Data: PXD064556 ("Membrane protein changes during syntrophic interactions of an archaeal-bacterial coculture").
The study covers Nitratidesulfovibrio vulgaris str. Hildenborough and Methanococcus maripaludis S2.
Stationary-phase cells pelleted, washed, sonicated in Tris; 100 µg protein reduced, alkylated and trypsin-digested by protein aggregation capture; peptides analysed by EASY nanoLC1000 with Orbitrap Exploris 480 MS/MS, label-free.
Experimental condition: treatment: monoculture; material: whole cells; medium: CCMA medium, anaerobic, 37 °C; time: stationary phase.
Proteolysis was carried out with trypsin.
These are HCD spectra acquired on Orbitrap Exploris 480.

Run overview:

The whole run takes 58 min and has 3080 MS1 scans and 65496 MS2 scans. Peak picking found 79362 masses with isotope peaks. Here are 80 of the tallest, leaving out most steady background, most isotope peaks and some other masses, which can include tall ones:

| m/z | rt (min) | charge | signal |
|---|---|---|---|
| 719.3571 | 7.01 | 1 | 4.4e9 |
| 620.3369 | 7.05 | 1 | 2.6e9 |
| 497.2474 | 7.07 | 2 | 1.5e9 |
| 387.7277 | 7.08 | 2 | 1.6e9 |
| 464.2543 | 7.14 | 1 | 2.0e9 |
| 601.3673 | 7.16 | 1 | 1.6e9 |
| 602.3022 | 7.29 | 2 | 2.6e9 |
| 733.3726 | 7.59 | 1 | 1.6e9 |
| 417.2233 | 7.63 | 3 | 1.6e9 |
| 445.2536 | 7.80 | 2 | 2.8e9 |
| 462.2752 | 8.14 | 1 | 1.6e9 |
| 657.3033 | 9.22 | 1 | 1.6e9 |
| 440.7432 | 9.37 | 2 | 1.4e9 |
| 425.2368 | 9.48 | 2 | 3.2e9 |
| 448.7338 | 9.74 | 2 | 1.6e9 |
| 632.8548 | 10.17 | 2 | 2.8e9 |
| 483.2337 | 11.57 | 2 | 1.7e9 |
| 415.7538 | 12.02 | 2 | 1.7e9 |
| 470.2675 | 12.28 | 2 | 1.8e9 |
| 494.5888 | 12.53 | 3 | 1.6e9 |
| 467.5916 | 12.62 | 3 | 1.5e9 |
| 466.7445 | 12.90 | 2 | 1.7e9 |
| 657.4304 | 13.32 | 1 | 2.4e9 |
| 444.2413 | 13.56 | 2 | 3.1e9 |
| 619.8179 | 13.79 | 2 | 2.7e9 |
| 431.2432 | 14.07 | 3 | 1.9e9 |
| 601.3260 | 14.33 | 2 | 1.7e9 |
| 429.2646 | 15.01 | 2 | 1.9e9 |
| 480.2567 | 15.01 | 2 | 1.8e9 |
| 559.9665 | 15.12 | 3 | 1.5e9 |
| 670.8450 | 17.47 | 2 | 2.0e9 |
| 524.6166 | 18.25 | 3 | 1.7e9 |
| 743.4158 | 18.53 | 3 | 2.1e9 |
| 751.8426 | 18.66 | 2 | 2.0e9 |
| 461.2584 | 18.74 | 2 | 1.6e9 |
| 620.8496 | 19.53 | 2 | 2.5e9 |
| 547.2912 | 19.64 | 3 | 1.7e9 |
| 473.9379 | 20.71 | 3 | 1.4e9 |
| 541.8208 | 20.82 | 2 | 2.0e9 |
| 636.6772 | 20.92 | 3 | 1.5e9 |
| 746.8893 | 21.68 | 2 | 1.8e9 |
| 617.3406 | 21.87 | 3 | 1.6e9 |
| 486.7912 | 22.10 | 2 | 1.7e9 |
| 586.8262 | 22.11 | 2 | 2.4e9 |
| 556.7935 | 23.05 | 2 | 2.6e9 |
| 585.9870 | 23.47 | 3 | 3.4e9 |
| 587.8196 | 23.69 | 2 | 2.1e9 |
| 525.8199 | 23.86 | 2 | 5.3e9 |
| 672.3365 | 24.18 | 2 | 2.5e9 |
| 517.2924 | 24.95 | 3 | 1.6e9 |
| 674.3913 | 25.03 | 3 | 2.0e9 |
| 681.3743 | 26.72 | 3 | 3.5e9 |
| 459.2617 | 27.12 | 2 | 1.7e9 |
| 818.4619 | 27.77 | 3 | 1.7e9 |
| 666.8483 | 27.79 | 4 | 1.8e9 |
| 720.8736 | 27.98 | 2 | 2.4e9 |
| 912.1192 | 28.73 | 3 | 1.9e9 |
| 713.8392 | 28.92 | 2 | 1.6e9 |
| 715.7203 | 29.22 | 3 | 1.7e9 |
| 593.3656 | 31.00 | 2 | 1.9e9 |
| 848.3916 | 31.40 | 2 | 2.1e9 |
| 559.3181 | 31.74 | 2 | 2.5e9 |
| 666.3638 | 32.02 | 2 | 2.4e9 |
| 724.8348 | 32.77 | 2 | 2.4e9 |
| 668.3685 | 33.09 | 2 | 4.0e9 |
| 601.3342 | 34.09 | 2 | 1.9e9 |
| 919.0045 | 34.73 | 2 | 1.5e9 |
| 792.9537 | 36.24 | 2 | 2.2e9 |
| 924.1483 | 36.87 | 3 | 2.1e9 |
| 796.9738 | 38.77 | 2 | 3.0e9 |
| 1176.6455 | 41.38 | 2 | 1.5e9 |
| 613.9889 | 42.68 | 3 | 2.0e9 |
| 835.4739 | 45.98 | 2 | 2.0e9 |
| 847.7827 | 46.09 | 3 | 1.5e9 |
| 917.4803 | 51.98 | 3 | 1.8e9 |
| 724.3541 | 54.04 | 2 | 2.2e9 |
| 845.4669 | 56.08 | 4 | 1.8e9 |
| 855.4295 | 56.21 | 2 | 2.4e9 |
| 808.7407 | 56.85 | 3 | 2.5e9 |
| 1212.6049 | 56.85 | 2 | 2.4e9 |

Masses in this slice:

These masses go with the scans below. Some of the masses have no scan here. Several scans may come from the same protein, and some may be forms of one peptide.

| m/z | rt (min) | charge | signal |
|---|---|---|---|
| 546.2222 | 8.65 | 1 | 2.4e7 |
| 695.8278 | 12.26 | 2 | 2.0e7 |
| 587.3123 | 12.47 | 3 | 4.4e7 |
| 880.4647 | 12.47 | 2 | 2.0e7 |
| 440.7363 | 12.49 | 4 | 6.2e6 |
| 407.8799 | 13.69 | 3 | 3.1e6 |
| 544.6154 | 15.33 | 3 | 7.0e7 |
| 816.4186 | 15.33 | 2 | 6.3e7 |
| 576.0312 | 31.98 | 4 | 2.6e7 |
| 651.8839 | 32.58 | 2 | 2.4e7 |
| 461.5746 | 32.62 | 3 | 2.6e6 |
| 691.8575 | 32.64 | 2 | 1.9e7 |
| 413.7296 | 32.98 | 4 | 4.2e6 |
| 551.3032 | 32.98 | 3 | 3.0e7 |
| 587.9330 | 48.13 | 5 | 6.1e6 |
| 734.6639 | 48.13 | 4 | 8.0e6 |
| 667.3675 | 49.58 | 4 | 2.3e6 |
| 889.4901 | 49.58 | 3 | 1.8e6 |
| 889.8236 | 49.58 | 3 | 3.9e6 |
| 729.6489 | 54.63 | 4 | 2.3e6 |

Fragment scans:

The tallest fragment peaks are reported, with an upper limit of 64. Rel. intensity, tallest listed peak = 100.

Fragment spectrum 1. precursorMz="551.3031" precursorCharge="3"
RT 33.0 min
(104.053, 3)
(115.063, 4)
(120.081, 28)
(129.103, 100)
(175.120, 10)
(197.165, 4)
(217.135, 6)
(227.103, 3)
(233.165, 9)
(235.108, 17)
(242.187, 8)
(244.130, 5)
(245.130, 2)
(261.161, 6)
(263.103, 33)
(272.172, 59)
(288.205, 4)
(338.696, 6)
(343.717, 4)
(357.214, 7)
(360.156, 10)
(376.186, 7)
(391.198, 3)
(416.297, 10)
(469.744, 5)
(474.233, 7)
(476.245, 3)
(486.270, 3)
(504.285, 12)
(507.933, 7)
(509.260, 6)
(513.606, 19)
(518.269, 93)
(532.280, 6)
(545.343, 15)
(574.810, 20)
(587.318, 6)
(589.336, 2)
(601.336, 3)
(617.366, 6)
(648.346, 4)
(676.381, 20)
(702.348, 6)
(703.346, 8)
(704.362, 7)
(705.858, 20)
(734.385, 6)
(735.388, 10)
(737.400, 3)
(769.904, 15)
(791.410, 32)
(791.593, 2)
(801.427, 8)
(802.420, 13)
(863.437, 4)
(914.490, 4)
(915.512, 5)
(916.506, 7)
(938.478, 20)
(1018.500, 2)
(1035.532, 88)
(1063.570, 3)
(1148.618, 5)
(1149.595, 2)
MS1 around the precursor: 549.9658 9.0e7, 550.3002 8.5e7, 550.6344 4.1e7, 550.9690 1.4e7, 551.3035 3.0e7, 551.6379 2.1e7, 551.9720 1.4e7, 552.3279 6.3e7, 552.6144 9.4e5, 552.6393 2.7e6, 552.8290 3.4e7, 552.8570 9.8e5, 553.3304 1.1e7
What it could be:
1. IKDFLPFDMEKLR	0.99
Ion assignments:
ion	m/z
y8 2+	518.269
y8	1035.532
internal DF	263.103
y6	791.410
imm F	120.081
y7	938.478
y5	676.381
y9 2+	574.810
y11 2+	705.858
y12 3+	513.606
internal DF-CO	235.108
y12 2+	769.904
y4	545.343
b4	504.285
y3	416.297
internal PFD	360.156
y1	175.120
internal FL-CO	233.165
b2	242.187
internal DFL	376.186
b3	357.214
internal PF-CO	217.135
y5 2+	338.696
internal FL	261.161
y8-H2O 2+	509.260
b5	617.366
b4-NH3 2+	244.130
y7 2+	469.744
y9	1148.618
y2	288.205
y10 2+	648.346
imm M	104.053
internal KDF	391.198
b4-H2O	486.270
internal PF	245.130
y8-NH3	1018.500
Another precursor seems to contribute: KFAEPEVLFLSDPR, 3+, precursor 549.97. Ions: y2 272.172, y4 474.233, y5 587.318, b6 702.348, y6 734.385

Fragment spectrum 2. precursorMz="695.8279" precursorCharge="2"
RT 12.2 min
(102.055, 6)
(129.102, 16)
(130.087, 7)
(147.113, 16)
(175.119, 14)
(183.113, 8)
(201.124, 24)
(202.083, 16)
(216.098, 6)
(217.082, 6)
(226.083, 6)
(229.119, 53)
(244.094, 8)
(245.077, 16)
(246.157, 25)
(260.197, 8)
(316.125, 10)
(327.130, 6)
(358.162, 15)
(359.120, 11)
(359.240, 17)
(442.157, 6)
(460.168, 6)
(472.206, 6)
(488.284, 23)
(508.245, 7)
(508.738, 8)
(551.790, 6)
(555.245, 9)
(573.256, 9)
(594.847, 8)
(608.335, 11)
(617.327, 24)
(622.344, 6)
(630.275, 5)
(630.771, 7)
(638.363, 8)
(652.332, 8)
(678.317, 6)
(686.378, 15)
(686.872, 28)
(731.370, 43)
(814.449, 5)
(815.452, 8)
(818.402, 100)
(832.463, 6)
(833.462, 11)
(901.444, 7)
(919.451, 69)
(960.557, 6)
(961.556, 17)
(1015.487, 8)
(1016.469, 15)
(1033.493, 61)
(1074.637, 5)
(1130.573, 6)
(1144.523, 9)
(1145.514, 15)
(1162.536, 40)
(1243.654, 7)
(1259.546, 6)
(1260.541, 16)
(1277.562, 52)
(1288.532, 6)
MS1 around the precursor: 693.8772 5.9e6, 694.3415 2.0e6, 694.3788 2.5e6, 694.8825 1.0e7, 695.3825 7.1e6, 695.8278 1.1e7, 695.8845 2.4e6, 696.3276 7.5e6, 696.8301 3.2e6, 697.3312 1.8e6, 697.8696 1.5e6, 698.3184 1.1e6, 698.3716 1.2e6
What it could be:
1. IDENTSNEEIAR	0.99
Ion assignments:
ion	m/z
y7	818.402
y8	919.451
y9	1033.493
b2	229.119
y11	1277.562
y6	731.370
y10	1162.536
y2	246.157
a2	201.124
y5	617.327
y4	488.284
y3	359.240
internal SN	202.083
internal DE	245.077
y11-NH3	1260.541
y9-NH3	1016.469
b3	358.162
y1	175.119
internal DEN	359.120
b5	573.256
b5-H2O	555.245
y10-H2O	1144.523
y9-H2O	1015.487
internal EN	244.094
y9-NH3 2+	508.738
y9-H2O 2+	508.245
y11-NH3 2+	630.771
y8-H2O	901.444
internal DE-CO	217.082
b4	472.206
internal NT	216.098
imm E	102.055
internal DENT	460.168
y11-H2O	1259.546
internal EN-H2O	226.083
y11-H2O 2+	630.275

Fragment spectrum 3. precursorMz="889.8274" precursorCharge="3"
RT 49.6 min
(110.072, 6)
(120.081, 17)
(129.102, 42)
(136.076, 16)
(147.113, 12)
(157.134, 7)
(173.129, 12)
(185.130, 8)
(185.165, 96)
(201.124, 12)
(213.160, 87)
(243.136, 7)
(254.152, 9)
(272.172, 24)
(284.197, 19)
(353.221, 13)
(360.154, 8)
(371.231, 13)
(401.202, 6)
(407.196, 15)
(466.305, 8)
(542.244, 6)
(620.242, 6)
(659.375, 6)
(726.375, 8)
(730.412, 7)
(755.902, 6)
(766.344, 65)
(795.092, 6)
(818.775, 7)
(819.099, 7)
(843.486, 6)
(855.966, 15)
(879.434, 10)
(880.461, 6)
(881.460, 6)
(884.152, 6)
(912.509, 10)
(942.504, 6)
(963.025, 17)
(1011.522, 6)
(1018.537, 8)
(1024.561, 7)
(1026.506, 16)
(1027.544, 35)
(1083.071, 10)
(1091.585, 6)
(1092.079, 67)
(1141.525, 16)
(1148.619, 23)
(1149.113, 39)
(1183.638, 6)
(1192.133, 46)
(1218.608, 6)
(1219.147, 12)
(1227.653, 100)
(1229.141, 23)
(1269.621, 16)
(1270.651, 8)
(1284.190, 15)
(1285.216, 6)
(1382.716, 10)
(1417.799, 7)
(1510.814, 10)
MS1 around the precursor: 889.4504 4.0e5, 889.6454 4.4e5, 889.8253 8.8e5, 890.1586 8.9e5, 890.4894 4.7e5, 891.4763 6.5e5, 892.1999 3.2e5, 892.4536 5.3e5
What it could be:
1. VLASIEETLSIKIKDFLPFDMEK isolated at M+1	0.99
Ion assignments:
ion	m/z
y21 2+	1227.653
a2	185.165
b2	213.160
y18 2+	1092.079
y6	766.344
y20 2+	1192.133
y1-H2O	129.102
y19 2+ 13C	1149.113
y17 2+	1027.544
y19 2+	1148.619
b3	284.197
y16 2+	963.025
imm F	120.081
y8	1026.506
y9	1141.525
y10	1269.621
y14 2+	855.966
y3	407.196
y22 2+	1284.190
b4-H2O	353.221
b4	371.231
y1	147.113
internal SI-CO	173.129
y21-NH3 2+	1219.147
internal SI	201.124
y11	1382.716
y7	879.434
y12	1510.814
y18-H2O 2+	1083.071
y15 2+	912.509
b5-H2O	466.305
internal PFD	360.154
y17-H2O 2+	1018.537
internal LA	185.130
internal IE	243.136
y21 3+	818.775
internal LA-CO	157.134
internal PFDME	620.242
y20 3+	795.092
internal ASIE	401.202
y12 2+	755.902

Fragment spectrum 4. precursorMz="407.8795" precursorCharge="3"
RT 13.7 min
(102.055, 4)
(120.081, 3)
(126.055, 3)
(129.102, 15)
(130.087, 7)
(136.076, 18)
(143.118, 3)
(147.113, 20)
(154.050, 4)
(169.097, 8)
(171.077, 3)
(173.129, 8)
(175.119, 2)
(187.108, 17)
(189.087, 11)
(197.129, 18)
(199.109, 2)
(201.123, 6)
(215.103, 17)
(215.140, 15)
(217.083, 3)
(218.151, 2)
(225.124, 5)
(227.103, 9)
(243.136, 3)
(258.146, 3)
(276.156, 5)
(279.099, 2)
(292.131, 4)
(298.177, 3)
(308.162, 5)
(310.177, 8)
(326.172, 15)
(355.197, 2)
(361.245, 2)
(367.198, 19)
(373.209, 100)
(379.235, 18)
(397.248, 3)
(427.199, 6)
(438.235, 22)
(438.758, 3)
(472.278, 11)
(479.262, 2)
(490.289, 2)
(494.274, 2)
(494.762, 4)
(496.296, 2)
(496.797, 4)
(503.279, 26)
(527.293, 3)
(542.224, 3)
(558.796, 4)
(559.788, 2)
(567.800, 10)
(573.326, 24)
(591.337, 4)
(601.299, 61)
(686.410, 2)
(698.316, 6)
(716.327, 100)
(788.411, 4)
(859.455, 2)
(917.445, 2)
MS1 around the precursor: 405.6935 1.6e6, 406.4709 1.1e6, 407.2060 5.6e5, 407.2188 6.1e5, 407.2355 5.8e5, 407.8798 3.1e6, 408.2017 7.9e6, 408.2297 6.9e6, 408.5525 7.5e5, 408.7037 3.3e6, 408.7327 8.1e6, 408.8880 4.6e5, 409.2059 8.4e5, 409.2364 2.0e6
What it could be:
1. SEERIQFNAK	0.99
Ion assignments:
ion	m/z
y8 2+	503.279
y1	147.113
y1-H2O	129.102
a2	189.087
y9 2+	567.800
y1-NH3	130.087
y2-NH3	201.123
b5 2+	308.162
y8-NH3 2+	494.762
imm E	102.055
y9-H2O 2+	558.796
y7 2+	438.758
b2	217.083
imm F	120.081
y4	479.262
y8-H2O 2+	494.274
y2	218.151
Another precursor seems to contribute: VDYAGYK, 2+, precursor 408.20. Ions: b2 215.103, y2 310.177, y3 367.198, y4 438.235, y5 601.299, y6 716.327

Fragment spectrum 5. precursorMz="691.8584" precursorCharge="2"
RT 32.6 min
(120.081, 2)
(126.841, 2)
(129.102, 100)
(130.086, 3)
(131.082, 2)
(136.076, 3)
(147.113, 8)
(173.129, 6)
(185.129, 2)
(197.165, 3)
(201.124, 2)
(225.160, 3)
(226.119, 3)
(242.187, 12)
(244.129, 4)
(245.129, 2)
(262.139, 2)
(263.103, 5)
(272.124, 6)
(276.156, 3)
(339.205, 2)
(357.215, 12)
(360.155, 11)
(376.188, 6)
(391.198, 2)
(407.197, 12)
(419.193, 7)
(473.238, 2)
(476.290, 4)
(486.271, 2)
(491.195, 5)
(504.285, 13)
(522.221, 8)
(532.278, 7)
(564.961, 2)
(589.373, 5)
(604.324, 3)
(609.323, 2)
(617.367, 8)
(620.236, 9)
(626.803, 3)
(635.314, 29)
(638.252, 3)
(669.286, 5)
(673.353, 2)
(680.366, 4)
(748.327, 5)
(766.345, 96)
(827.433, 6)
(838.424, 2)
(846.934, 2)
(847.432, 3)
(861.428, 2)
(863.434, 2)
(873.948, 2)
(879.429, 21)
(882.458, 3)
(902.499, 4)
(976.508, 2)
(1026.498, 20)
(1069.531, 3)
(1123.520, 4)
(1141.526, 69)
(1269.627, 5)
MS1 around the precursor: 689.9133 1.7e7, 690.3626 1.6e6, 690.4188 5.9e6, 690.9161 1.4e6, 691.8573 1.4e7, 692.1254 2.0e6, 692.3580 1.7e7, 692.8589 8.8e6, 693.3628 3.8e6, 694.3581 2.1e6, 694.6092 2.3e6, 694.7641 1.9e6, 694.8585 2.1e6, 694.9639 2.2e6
Compared with scan 1, this peptide measures about 269.19 Da lighter. Recurring here: scan 1's b2, b3, b4 and b5. Moved by the same mass: that scan's y3 to 147.113 (y1 here), y4 to 276.156 (y2 here), y5 to 407.197 (y3 here), y6 to 522.221 (y4 here), y7 to 669.286 (y5 here).
What it could be:
1. IKDFLPFDMEK	0.99
Ion assignments:
ion	m/z
y1-H2O	129.102
y6	766.345
y9	1141.526
y10 2+	635.314
y7	879.429
y8	1026.498
b4	504.285
b3	357.215
b2	242.187
y3	407.197
internal PFD	360.155
internal PFDME	620.236
b5	617.367
y1	147.113
y4	522.221
internal DFL	376.188
internal PFDM	491.195
y5	669.286
y10	1269.627
internal DF	263.103
a5	589.373
internal KD	244.129
y9-H2O	1123.520
a4	476.290
y10-NH3 2+	626.803
y1-NH3	130.086
y2	276.156
b2-NH3	225.160
b8	976.508
b4-H2O	486.271
internal KDF	391.198
imm F	120.081
b3-H2O	339.205
internal DFLP	473.238
internal PF	245.129

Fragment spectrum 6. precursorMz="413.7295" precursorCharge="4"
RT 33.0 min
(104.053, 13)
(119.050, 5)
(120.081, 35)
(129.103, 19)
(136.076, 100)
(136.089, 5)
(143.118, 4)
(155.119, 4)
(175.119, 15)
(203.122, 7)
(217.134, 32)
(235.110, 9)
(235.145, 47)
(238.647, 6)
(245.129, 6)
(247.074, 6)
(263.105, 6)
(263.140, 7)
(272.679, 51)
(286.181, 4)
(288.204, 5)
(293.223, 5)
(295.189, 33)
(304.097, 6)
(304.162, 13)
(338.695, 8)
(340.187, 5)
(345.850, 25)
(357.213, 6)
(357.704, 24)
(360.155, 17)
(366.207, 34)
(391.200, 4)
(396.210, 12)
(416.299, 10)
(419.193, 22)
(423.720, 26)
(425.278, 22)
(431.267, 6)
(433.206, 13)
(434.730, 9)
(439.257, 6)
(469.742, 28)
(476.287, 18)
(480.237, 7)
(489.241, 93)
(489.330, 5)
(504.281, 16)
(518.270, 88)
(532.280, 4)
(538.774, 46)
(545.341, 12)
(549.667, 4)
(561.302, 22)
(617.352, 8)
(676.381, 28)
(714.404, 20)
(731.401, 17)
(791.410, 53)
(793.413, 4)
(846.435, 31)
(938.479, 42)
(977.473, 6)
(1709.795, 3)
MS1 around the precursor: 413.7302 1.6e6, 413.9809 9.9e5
The same neutral mass as scan 1, at another charge and at about the same time. Shared peaks include that scan's y3, y4, y5, y5 2+, y6, y7, y7 2+ and y8 2+.
What it could be:
1. IKDFLPFDMEKLR	0.99
Ion assignments:
ion	m/z
y8 2+	518.270
y6	791.410
y7	938.479
imm F	120.081
y7 2+	469.742
y5	676.381
y8 3+	345.850
a4	476.287
internal PFD	360.155
b4	504.281
y1	175.119
imm M	104.053
y6 2+	396.210
y4	545.341
y3	416.299
y5 2+	338.695
b3	357.213
b3-NH3	340.187
y2	288.204
internal KDF	391.200

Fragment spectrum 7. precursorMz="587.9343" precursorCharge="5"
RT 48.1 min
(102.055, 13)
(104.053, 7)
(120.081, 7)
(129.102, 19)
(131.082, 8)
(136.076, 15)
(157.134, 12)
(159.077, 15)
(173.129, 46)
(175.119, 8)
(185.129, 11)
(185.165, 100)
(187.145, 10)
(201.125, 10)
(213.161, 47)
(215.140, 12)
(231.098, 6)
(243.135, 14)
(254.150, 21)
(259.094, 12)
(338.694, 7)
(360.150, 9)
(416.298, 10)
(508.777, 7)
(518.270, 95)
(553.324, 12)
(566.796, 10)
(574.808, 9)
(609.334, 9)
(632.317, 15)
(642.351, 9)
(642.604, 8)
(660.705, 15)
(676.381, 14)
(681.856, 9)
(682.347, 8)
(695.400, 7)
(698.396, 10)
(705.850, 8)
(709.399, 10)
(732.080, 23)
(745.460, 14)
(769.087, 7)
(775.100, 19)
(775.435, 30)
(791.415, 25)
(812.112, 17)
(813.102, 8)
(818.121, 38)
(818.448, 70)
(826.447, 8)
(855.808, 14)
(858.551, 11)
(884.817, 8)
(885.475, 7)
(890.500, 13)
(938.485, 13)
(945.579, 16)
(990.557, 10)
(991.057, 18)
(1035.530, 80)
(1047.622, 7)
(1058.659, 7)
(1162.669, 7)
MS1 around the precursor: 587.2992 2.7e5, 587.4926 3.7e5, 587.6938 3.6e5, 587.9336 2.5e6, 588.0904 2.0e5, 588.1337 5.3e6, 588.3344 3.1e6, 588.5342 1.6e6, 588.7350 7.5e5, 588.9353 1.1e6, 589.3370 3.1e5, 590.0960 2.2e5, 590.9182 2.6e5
Compared with scan 6, this peptide measures about 1283.75 Da heavier. The peaks in common include that scan's y1, y3, y5, y5 2+, y6, y7 and y8 2+.
What it could be:
1. VLASIEETLSIKIKDFLPFDMEKLR	0.99
Ion assignments:
ion	m/z
a2	185.165
y8 2+	518.270
y8	1035.530
b2	213.161
internal SI-CO	173.129
y20 3+	818.121
y19 3+ 13C	775.435
y6	791.415
y18 3+	732.080
y19 3+	775.100
b18-NH3 2+	991.057
y16 3+	660.705
internal AS	159.077
y21 3+	855.808
y5	676.381
internal IE	243.135
y14 2+	890.500
imm E	102.055
y7	938.485
internal LA-CO	157.134
internal EE	259.094
internal TL	215.140
internal LA	185.129
internal SI	201.125
internal TL-CO	187.145
y17 3+	698.396
y16 2+	990.557
y3	416.298
y9 2+	574.808
y11 2+	705.850
y22 3+	884.817
internal AS-CO	131.082
y1	175.119
y13 2+	826.447
imm M	104.053
imm F	120.081
y5 2+	338.694
internal ET	231.098

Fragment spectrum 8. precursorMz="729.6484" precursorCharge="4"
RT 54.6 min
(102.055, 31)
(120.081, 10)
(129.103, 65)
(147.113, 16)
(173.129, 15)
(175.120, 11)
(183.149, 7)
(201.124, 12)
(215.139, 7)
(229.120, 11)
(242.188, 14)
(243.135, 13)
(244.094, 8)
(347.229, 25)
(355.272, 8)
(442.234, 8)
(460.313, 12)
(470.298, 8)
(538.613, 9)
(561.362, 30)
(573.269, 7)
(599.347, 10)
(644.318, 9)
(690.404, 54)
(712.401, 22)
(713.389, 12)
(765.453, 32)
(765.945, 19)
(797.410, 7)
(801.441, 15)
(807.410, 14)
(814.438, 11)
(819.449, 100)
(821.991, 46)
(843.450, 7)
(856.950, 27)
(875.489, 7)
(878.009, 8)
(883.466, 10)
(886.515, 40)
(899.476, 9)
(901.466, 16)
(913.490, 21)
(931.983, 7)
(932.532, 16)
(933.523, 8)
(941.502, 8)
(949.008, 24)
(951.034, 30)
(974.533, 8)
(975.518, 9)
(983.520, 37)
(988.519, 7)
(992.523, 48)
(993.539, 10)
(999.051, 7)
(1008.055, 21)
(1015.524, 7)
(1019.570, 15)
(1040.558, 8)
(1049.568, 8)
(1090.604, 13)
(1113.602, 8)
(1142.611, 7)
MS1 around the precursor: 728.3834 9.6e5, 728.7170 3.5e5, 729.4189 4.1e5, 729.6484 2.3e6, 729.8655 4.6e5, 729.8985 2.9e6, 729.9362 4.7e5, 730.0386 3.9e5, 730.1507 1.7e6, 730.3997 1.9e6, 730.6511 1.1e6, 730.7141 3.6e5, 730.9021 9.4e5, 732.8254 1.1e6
What it could be:
1. IKIDENTSNEEIARVLASIEETLSIK	0.99
Ion assignments:
ion	m/z
y7	819.449
y1-H2O	129.103
y6	690.404
b18 2+	992.523
y15 2+	821.991
y16 2+	886.515
b18-H2O 2+	983.520
y14 2+	765.453
imm E	102.055
y17 2+	951.034
y5	561.362
b15 2+	856.950
y3	347.229
b17 2+	949.008
b16 2+	913.490
y18 2+	1008.055
y1	147.113
y8	932.532
b8	901.466
y7-H2O	801.441
y9	1019.570
internal SI-CO	173.129
b14 2+	807.410
b2	242.188
y10	1090.604
internal EI	243.135
internal SI	201.124
y4	460.313
b6	713.389
internal ID	229.120
b7	814.438
b8-H2O	883.466
b5	599.347
b14 3+	538.613
b20 2+	1113.602
b19-NH3 2+	1040.558
internal EN	244.094
y16-NH3 2+	878.009
b3	355.272
b4	470.298
b8-H2O 2+	442.234
b9	1015.524
internal TL	215.139
b7-NH3	797.410
y18-H2O 2+	999.051

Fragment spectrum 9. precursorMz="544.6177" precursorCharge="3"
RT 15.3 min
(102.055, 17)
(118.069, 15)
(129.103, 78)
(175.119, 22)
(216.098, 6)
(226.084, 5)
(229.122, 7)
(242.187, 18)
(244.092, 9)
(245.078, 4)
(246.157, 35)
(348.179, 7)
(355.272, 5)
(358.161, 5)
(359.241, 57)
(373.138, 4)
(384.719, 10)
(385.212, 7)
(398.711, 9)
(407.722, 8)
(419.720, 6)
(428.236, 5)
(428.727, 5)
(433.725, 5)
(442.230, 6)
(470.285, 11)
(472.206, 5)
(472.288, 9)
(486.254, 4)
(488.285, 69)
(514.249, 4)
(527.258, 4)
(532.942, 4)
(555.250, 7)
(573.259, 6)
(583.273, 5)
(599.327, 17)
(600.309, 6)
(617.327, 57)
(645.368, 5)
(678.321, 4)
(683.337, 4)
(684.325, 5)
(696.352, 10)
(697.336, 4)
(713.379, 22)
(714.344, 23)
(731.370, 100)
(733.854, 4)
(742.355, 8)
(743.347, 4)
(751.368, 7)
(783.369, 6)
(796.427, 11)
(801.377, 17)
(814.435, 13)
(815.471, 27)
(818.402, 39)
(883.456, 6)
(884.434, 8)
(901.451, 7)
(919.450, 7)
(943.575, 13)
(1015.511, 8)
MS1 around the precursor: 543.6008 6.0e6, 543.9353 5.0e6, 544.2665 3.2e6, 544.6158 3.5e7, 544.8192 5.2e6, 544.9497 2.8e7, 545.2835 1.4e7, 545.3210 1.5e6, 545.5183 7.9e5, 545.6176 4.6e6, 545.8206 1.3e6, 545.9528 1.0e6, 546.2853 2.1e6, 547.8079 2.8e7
Relative to scan 2, the neutral mass is about 241.19 Da heavier. Recurring here: that scan's y1, y2, y3, y4, y5, y6, y7 and y8. Moved by the same mass: scan 2's b4 to 713.379 (b6 here), b5 to 814.435 (b7 here).
What it could be:
1. IKIDENTSNEEIAR	0.95
Ion assignments:
ion	m/z
y6	731.370
y4	488.285
y3	359.241
y5	617.327
y7	818.402
y2	246.157
y6-NH3	714.344
b6	713.379
y1	175.119
b2	242.187
y7-NH3	801.377
imm E	102.055
b7	814.435
b7-H2O	796.427
b6-NH3	696.352
b7-H2O 2+	398.711
internal EN	244.092
b7 2+	407.722
b9	1015.511
b8-NH3	884.434
y8	919.450
y13-NH3 2+	751.368
b8-H2O 2+	442.230
y10-NH3 2+	573.259
internal NT	216.098
b8-H2O	883.456
internal EN-H2O	226.084
internal IDE	358.161
b3	355.272
internal IDEN	472.206
internal DE	245.078
internal KIDE	486.254
internal NEE	373.138

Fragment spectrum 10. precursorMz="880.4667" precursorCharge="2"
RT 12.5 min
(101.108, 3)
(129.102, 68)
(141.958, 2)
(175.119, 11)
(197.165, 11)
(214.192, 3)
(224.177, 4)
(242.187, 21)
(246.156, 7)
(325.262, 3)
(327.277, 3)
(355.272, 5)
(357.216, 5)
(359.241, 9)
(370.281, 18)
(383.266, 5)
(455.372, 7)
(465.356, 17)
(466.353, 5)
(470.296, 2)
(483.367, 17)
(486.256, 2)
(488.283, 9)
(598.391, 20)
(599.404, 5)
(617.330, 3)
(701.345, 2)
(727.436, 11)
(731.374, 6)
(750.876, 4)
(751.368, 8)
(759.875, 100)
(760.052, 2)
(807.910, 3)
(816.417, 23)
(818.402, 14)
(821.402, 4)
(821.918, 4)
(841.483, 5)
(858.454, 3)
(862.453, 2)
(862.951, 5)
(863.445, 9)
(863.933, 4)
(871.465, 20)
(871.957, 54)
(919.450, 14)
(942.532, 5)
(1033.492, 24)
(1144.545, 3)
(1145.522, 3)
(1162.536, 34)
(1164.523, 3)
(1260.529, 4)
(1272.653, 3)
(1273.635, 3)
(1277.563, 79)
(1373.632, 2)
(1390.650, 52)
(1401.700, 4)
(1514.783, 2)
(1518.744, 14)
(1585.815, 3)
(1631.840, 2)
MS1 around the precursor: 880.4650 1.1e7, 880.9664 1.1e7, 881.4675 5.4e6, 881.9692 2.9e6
Relative to scan 9, this peptide measures about 128.09 Da heavier. The peaks in common include that scan's y1, y2, y3, y4, y5, y6, y7 and y8. Moved by the same mass: scan 9's b2 to 370.281 (b3 here), b3 to 483.367 (b4 here), b6 to 841.483 (b7 here), b7 to 942.532 (b8 here).
What it could be:
1. KIKIDENTSNEEIAR	0.99
Ion assignments:
ion	m/z
y13 2+	759.875
y11	1277.563
p-NH3 2+	871.957
y12	1390.650
y10	1162.536
y9	1033.492
y14 2+	816.417
b2	242.187
p-H2O 2+	871.465
b5	598.391
b3	370.281
b4-H2O	465.356
b4	483.367
y7	818.402
y13	1518.744
y8	919.450
b6	727.436
y1	175.119
y3	359.241
y4	488.283
y13-NH3 2+	751.368
y2	246.156
a4	455.372
y6	731.374
b8	942.532
b7	841.483
internal IKI	355.272
internal KID	357.216
y11-NH3	1260.529
b2-H2O	224.177
y13-H2O 2+	750.876
b12	1401.700
b14	1585.815
b11	1272.653
y5	617.330
a2	214.192
a1	101.108
y14-NH3 2+	807.910
b12 2+	701.345
y12-NH3	1373.632
b13	1514.783
internal KIDE	486.256
internal IKID	470.296
y14	1631.840

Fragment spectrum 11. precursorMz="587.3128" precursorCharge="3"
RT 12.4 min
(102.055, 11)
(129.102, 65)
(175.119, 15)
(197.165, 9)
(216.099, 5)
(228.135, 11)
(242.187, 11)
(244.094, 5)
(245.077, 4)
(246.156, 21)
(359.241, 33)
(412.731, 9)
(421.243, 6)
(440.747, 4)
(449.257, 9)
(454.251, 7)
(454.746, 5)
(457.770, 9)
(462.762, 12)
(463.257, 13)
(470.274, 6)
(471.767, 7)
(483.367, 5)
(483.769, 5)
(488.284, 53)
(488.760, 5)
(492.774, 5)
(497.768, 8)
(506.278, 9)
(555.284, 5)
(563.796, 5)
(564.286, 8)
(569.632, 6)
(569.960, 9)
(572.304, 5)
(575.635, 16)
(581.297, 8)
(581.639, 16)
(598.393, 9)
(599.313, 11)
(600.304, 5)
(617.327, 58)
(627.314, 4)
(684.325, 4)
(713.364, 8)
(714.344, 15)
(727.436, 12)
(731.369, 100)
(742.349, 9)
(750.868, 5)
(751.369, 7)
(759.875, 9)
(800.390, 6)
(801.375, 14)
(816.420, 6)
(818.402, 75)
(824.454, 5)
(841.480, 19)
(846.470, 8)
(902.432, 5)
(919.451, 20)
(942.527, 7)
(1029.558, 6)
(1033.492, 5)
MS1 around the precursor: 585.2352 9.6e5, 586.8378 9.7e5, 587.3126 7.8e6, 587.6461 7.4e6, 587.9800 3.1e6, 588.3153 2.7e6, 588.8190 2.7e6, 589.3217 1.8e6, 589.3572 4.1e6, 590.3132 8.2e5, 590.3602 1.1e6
The same neutral mass as scan 10, in a different charge state and at about the same time. Shared peaks include that scan's y4, y5, y6, y7, y8, y9, y13 2+ and y14 2+.
What it could be:
1. KIKIDENTSNEEIAR	0.99
Ion assignments:
ion	m/z
y6	731.369
y7	818.402
y5	617.327
y4	488.284
y3	359.241
y2	246.156
y8	919.451
b7	841.480
p-NH3 3+	581.639
y6-NH3	714.344
y1	175.119
y7-NH3	801.375
b8-NH3 2+	463.257
b6	727.436
b8-H2O 2+	462.762
y5-H2O	599.313
b2	242.187
imm E	102.055
y13 2+	759.875
b5	598.393
b7-NH3 2+	412.731
b9-H2O 2+	506.278
y6-H2O	713.364
b8 2+	471.767
b8	942.527
y13-NH3 2+	751.369
y4-H2O	470.274
y7-H2O	800.390
b9	1029.558
y14 2+	816.420
b7 2+	421.243
b7-NH3	824.454
internal EN	244.094
y9	1033.492
b10 2+	572.304
y13-H2O 2+	750.868
y5-NH3	600.304
b4	483.367
internal NT	216.099
b10-NH3 2+	563.796
internal DE	245.077

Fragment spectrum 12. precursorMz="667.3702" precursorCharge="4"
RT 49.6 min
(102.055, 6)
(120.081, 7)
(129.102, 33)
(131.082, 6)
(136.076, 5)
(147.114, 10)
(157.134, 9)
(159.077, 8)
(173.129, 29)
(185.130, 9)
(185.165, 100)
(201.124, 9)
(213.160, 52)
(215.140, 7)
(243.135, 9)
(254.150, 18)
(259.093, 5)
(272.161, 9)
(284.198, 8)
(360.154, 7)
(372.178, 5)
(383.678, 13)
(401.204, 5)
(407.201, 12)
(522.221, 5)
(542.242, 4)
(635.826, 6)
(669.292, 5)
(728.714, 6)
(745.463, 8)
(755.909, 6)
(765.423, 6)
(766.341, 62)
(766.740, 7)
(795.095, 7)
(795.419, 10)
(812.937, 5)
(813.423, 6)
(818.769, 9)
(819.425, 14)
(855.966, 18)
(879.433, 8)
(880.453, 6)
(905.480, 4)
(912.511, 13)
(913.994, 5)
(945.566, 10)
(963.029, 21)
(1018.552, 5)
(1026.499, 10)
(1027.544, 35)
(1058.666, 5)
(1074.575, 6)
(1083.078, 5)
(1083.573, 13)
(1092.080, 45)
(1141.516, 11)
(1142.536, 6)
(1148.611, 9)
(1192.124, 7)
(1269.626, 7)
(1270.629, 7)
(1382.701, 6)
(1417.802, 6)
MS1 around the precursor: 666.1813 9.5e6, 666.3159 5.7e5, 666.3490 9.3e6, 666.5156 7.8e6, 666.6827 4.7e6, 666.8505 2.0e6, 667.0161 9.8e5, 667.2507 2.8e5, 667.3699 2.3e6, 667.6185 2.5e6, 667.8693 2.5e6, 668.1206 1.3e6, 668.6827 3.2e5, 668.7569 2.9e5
Relative to scan 7, this peptide measures about 269.18 Da lighter. Shared peaks include scan 7's b2. Shifted by that mass: that scan's y3 to 147.114 (y1 here), y5 to 407.201 (y3 here), y6 to 522.221 (y4 here), y7 to 669.292 (y5 here), y8 to 766.341 (y6 here).
What it could be:
1. VLASIEETLSIKIKDFLPFDMEK	0.99
Ion assignments:
ion	m/z
a2	185.165
y6	766.341
b2	213.160
y18 2+	1092.080
y17 2+	1027.544
y1-H2O	129.102
internal SI-CO	173.129
y16 2+	963.029
y14 2+	855.966
internal LAS-H2O	254.150
y18-NH3 2+	1083.573
y6 2+	383.678
y15 2+	912.511
y3	407.201
y9	1141.516
y8	1026.499
y1	147.114
internal LA-CO	157.134
internal SI	201.124
y19 2+	1148.611
y21 3+	818.769
internal IE	243.135
internal LAS	272.161
internal LA	185.130
y7	879.433
b3	284.198
internal AS	159.077
y20 3+	795.095
internal TL	215.140
internal PFD	360.154
imm F	120.081
y20 2+	1192.124
y10 13C	1270.629
y10	1269.626
y12 2+	755.909
y11	1382.701
imm E	102.055
internal AS-CO	131.082
y17-H2O 2+	1018.552
y4	522.221
y18-H2O 2+	1083.078
y5	669.292
internal EE	259.093
internal IEE	372.178
internal ASIE	401.204

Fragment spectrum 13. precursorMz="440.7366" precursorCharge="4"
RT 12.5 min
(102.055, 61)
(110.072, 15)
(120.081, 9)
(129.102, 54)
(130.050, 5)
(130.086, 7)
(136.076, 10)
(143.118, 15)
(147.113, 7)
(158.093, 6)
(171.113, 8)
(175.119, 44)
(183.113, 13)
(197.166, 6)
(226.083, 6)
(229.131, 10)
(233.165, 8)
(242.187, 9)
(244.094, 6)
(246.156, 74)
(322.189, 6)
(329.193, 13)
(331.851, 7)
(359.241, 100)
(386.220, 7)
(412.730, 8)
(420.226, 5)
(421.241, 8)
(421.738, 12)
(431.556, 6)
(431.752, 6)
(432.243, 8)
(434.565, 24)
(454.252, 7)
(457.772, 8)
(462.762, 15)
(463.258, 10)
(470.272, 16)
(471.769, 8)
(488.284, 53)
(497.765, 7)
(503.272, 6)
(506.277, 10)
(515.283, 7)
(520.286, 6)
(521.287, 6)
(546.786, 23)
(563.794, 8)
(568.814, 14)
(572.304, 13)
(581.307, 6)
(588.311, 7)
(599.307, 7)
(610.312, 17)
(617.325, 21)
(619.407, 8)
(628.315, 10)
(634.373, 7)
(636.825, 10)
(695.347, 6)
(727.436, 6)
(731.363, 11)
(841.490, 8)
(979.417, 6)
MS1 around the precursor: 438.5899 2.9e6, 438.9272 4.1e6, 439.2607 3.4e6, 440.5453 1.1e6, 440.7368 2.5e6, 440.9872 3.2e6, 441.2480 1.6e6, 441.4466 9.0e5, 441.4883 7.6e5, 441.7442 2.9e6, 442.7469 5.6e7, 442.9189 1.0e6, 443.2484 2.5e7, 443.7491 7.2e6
Same neutral mass as scan 11, in a different charge state and at about the same time. The peaks in common include scan 11's b8 2+, b10 2+, y1, y2, y3, y4, y5 and y6.
What it could be:
1. KIKIDENTSNEEIAR	0.99
Ion assignments:
ion	m/z
y3	359.241
y2	246.156
imm E	102.055
y4	488.284
y1	175.119
y5	617.325
y4-H2O	470.272
b8-H2O 2+	462.762
b10 2+	572.304
y6	731.363
b9-H2O 2+	506.277
b8-NH3 2+	463.258
y2-NH3	229.131
b11-NH3 2+	628.315
b11 2+	636.825
b2	242.187
b8 2+	471.769
b10-NH3 2+	563.794
b7-NH3 2+	412.730
b7 2+	421.241
b9 2+	515.283
b6	727.436
y1-NH3	158.093
internal EN-H2O	226.083
internal EN	244.094

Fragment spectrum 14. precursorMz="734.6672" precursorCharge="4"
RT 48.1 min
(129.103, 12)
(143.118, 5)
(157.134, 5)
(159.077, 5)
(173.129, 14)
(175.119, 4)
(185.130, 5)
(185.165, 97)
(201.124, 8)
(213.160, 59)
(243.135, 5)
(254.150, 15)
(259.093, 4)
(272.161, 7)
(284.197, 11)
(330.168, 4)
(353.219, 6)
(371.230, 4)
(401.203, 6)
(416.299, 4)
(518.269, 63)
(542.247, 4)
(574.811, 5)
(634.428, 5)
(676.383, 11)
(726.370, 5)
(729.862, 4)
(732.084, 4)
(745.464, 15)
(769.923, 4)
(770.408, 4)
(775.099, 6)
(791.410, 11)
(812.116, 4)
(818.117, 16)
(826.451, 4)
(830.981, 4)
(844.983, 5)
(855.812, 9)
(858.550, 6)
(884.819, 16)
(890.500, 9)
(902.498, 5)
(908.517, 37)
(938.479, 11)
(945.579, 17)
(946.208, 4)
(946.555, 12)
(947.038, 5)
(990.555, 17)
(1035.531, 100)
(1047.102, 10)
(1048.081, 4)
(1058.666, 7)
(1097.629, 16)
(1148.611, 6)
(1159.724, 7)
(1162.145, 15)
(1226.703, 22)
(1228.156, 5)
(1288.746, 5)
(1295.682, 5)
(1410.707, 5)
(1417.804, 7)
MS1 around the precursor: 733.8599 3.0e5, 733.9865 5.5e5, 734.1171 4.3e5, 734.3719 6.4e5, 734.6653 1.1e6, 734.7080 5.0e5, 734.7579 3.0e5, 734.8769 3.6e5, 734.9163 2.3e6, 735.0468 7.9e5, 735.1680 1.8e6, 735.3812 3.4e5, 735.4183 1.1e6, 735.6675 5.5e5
The same neutral mass as scan 7, in a different charge state and at about the same time. Recurring here: scan 7's y13 2+, y14 2+, y16 2+, y18 3+, y19 3+, y20 3+, y21 3+ and y22 3+.
What it could be:
1. VLASIEETLSIKIKDFLPFDMEKLR	0.99
Ion assignments:
ion	m/z
y8	1035.531
a2	185.165
y8 2+	518.269
b2	213.160
y16 2+	990.555
y20 3+	818.117
y22 3+	884.819
y18 2+	1097.629
y19 2+	1162.145
internal LAS-H2O	254.150
internal SI-CO	173.129
y6	791.410
b3	284.197
y5	676.383
y7	938.479
y17 2+	1047.102
y21 3+	855.812
y14 2+	890.500
internal SI	201.124
internal LAS	272.161
y9	1148.611
y19 3+	775.099
internal ASIE	401.203
b4-H2O	353.219
y9 2+	574.811
y11	1410.707
internal AS	159.077
internal IE	243.135
y15 2+	947.038
internal LA	185.130
y10	1295.682
internal LA-CO	157.134
y1	175.119
b4	371.230
internal SIE	330.168
y13 2+	826.451
y3	416.299
internal EE	259.093
y18 3+	732.084

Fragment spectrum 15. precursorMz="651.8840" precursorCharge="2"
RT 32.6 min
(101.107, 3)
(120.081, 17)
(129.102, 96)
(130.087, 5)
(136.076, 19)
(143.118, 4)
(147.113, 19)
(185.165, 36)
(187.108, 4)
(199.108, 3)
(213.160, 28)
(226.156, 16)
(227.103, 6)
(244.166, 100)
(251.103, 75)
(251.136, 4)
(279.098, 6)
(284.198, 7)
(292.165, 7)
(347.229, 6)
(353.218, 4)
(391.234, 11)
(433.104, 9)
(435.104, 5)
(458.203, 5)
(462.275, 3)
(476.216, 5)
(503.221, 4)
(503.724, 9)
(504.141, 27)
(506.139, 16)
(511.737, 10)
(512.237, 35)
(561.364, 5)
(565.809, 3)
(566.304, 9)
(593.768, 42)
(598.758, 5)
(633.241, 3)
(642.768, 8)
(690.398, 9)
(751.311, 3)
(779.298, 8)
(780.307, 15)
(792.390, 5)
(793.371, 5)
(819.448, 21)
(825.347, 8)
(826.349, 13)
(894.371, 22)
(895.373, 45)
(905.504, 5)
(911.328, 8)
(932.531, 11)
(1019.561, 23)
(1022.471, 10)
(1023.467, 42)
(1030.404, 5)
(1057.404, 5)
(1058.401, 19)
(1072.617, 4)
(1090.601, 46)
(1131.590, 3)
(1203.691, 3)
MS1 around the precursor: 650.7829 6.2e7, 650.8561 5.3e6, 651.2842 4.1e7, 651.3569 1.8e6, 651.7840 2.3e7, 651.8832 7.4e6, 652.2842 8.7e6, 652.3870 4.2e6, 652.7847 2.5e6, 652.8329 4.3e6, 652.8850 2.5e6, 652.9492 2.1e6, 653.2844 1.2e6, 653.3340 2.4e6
Against scan 12, the neutral mass is about 1363.70 Da lighter. Recurring here: scan 12's b2, b3 and y1.
What it could be:
1. VLASIEETLSIK	0.99
Ion assignments:
ion	m/z
y1-H2O	129.102
y10	1090.601
a2	185.165
b2	213.160
y9	1019.561
y7	819.448
y1	147.113
y8	932.531
y6	690.398
b3	284.198
y3	347.229
y5	561.364
y1-NH3	130.087
b4-H2O	353.218
y11	1203.691
imm K	101.107

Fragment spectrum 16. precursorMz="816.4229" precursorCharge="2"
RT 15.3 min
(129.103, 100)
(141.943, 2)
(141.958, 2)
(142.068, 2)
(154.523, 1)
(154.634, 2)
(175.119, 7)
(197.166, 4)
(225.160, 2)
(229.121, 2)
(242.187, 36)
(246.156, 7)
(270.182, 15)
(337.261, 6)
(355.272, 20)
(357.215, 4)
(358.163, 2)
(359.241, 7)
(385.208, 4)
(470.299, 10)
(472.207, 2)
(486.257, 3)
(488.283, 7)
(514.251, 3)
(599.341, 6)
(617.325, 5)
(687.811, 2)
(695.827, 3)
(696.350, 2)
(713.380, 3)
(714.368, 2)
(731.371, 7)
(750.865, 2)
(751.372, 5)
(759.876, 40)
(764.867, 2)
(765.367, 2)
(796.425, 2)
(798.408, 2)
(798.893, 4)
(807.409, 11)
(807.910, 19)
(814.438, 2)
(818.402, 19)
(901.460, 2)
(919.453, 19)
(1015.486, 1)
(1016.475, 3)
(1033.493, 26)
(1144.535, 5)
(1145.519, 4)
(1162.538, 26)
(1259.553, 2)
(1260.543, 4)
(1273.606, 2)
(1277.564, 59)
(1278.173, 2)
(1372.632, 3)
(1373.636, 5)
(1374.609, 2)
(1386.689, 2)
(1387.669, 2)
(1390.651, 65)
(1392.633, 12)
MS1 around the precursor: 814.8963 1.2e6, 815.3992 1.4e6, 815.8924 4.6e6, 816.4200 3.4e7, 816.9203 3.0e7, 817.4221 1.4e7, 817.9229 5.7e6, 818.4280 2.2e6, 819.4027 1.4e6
Same neutral mass as scan 9, at another charge and at about the same time. Recurring here: that scan's y1, y2, y3, y4, y5, y6, y7 and y8.
What it could be:
1. IKIDENTSNEEIAR	0.99
Ion assignments:
ion	m/z
y12	1390.651
y11	1277.564
y13 2+	759.876
b2	242.187
y9	1033.493
y10	1162.538
b3	355.272
y8	919.453
y7	818.402
p-NH3 2+	807.910
p-H2O 2+	807.409
b4	470.299
y6	731.371
y4	488.283
y1	175.119
y2	246.156
y3	359.241
b3-H2O	337.261
b5	599.341
y13-NH3 2+	751.372
y5	617.325
y12-NH3	1373.636
y11-NH3	1260.543
y10-NH3	1145.519
internal KID	357.215
y12-H2O	1372.632
y9-NH3	1016.475
internal KIDE	486.257
b6	713.380
y12 2+	695.827
internal IDE	358.163
b8	901.460
b11	1273.606
internal ID	229.121
b6-NH3	696.350
b12	1386.689
y11-H2O	1259.553
b7	814.438
b7-H2O	796.425
internal IDEN	472.207
y13-H2O 2+	750.865
b2-NH3	225.160

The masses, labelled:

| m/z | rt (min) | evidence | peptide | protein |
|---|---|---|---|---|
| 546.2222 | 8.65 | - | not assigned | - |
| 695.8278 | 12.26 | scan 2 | IDENTSNEEIAR | Conserved hypothetical archaeal protein (Q6M158) |
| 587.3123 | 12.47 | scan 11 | KIKIDENTSNEEIAR | Conserved hypothetical archaeal protein (Q6M158) |
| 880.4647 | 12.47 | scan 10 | KIKIDENTSNEEIAR | Conserved hypothetical archaeal protein (Q6M158) |
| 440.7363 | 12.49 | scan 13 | KIKIDENTSNEEIAR | Conserved hypothetical archaeal protein (Q6M158) |
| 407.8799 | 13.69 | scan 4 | SEERIQFNAK | Conserved hypothetical archaeal protein (Q6M158) |
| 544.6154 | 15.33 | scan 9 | IKIDENTSNEEIAR | Conserved hypothetical archaeal protein (Q6M158) |
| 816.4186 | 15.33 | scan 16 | IKIDENTSNEEIAR | Conserved hypothetical archaeal protein (Q6M158) |
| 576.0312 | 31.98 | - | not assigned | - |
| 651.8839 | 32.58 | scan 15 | VLASIEETLSIK | Conserved hypothetical archaeal protein (Q6M158) |
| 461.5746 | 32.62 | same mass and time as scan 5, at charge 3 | IKDFLPFDMEK | Conserved hypothetical archaeal protein (Q6M158) |
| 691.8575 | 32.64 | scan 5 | IKDFLPFDMEK | Conserved hypothetical archaeal protein (Q6M158) |
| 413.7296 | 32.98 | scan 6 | IKDFLPFDMEKLR | Conserved hypothetical archaeal protein (Q6M158) |
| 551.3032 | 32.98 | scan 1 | IKDFLPFDMEKLR | Conserved hypothetical archaeal protein (Q6M158) |
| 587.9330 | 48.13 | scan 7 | VLASIEETLSIKIKDFLPFDMEKLR | Conserved hypothetical archaeal protein (Q6M158) |
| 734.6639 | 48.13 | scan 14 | VLASIEETLSIKIKDFLPFDMEKLR | Conserved hypothetical archaeal protein (Q6M158) |
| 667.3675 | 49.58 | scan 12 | VLASIEETLSIKIKDFLPFDMEK | Conserved hypothetical archaeal protein (Q6M158) |
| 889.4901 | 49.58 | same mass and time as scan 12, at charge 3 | VLASIEETLSIKIKDFLPFDMEK | Conserved hypothetical archaeal protein (Q6M158) |
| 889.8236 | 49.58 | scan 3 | VLASIEETLSIKIKDFLPFDMEK isolated at M+1 | Conserved hypothetical archaeal protein (Q6M158) |
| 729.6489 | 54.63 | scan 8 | IKIDENTSNEEIARVLASIEETLSIK | Conserved hypothetical archaeal protein (Q6M158) |

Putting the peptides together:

- Scans 1, 2, 3, 4, 5, 6, 7, 8, 9, 10, 11, 12, 13, 14, 15 and 16: 10 peptides of Conserved hypothetical archaeal protein (MMP0059, Q6M158). These scans cover residues 2-11 and 20-59 of its 140 residues.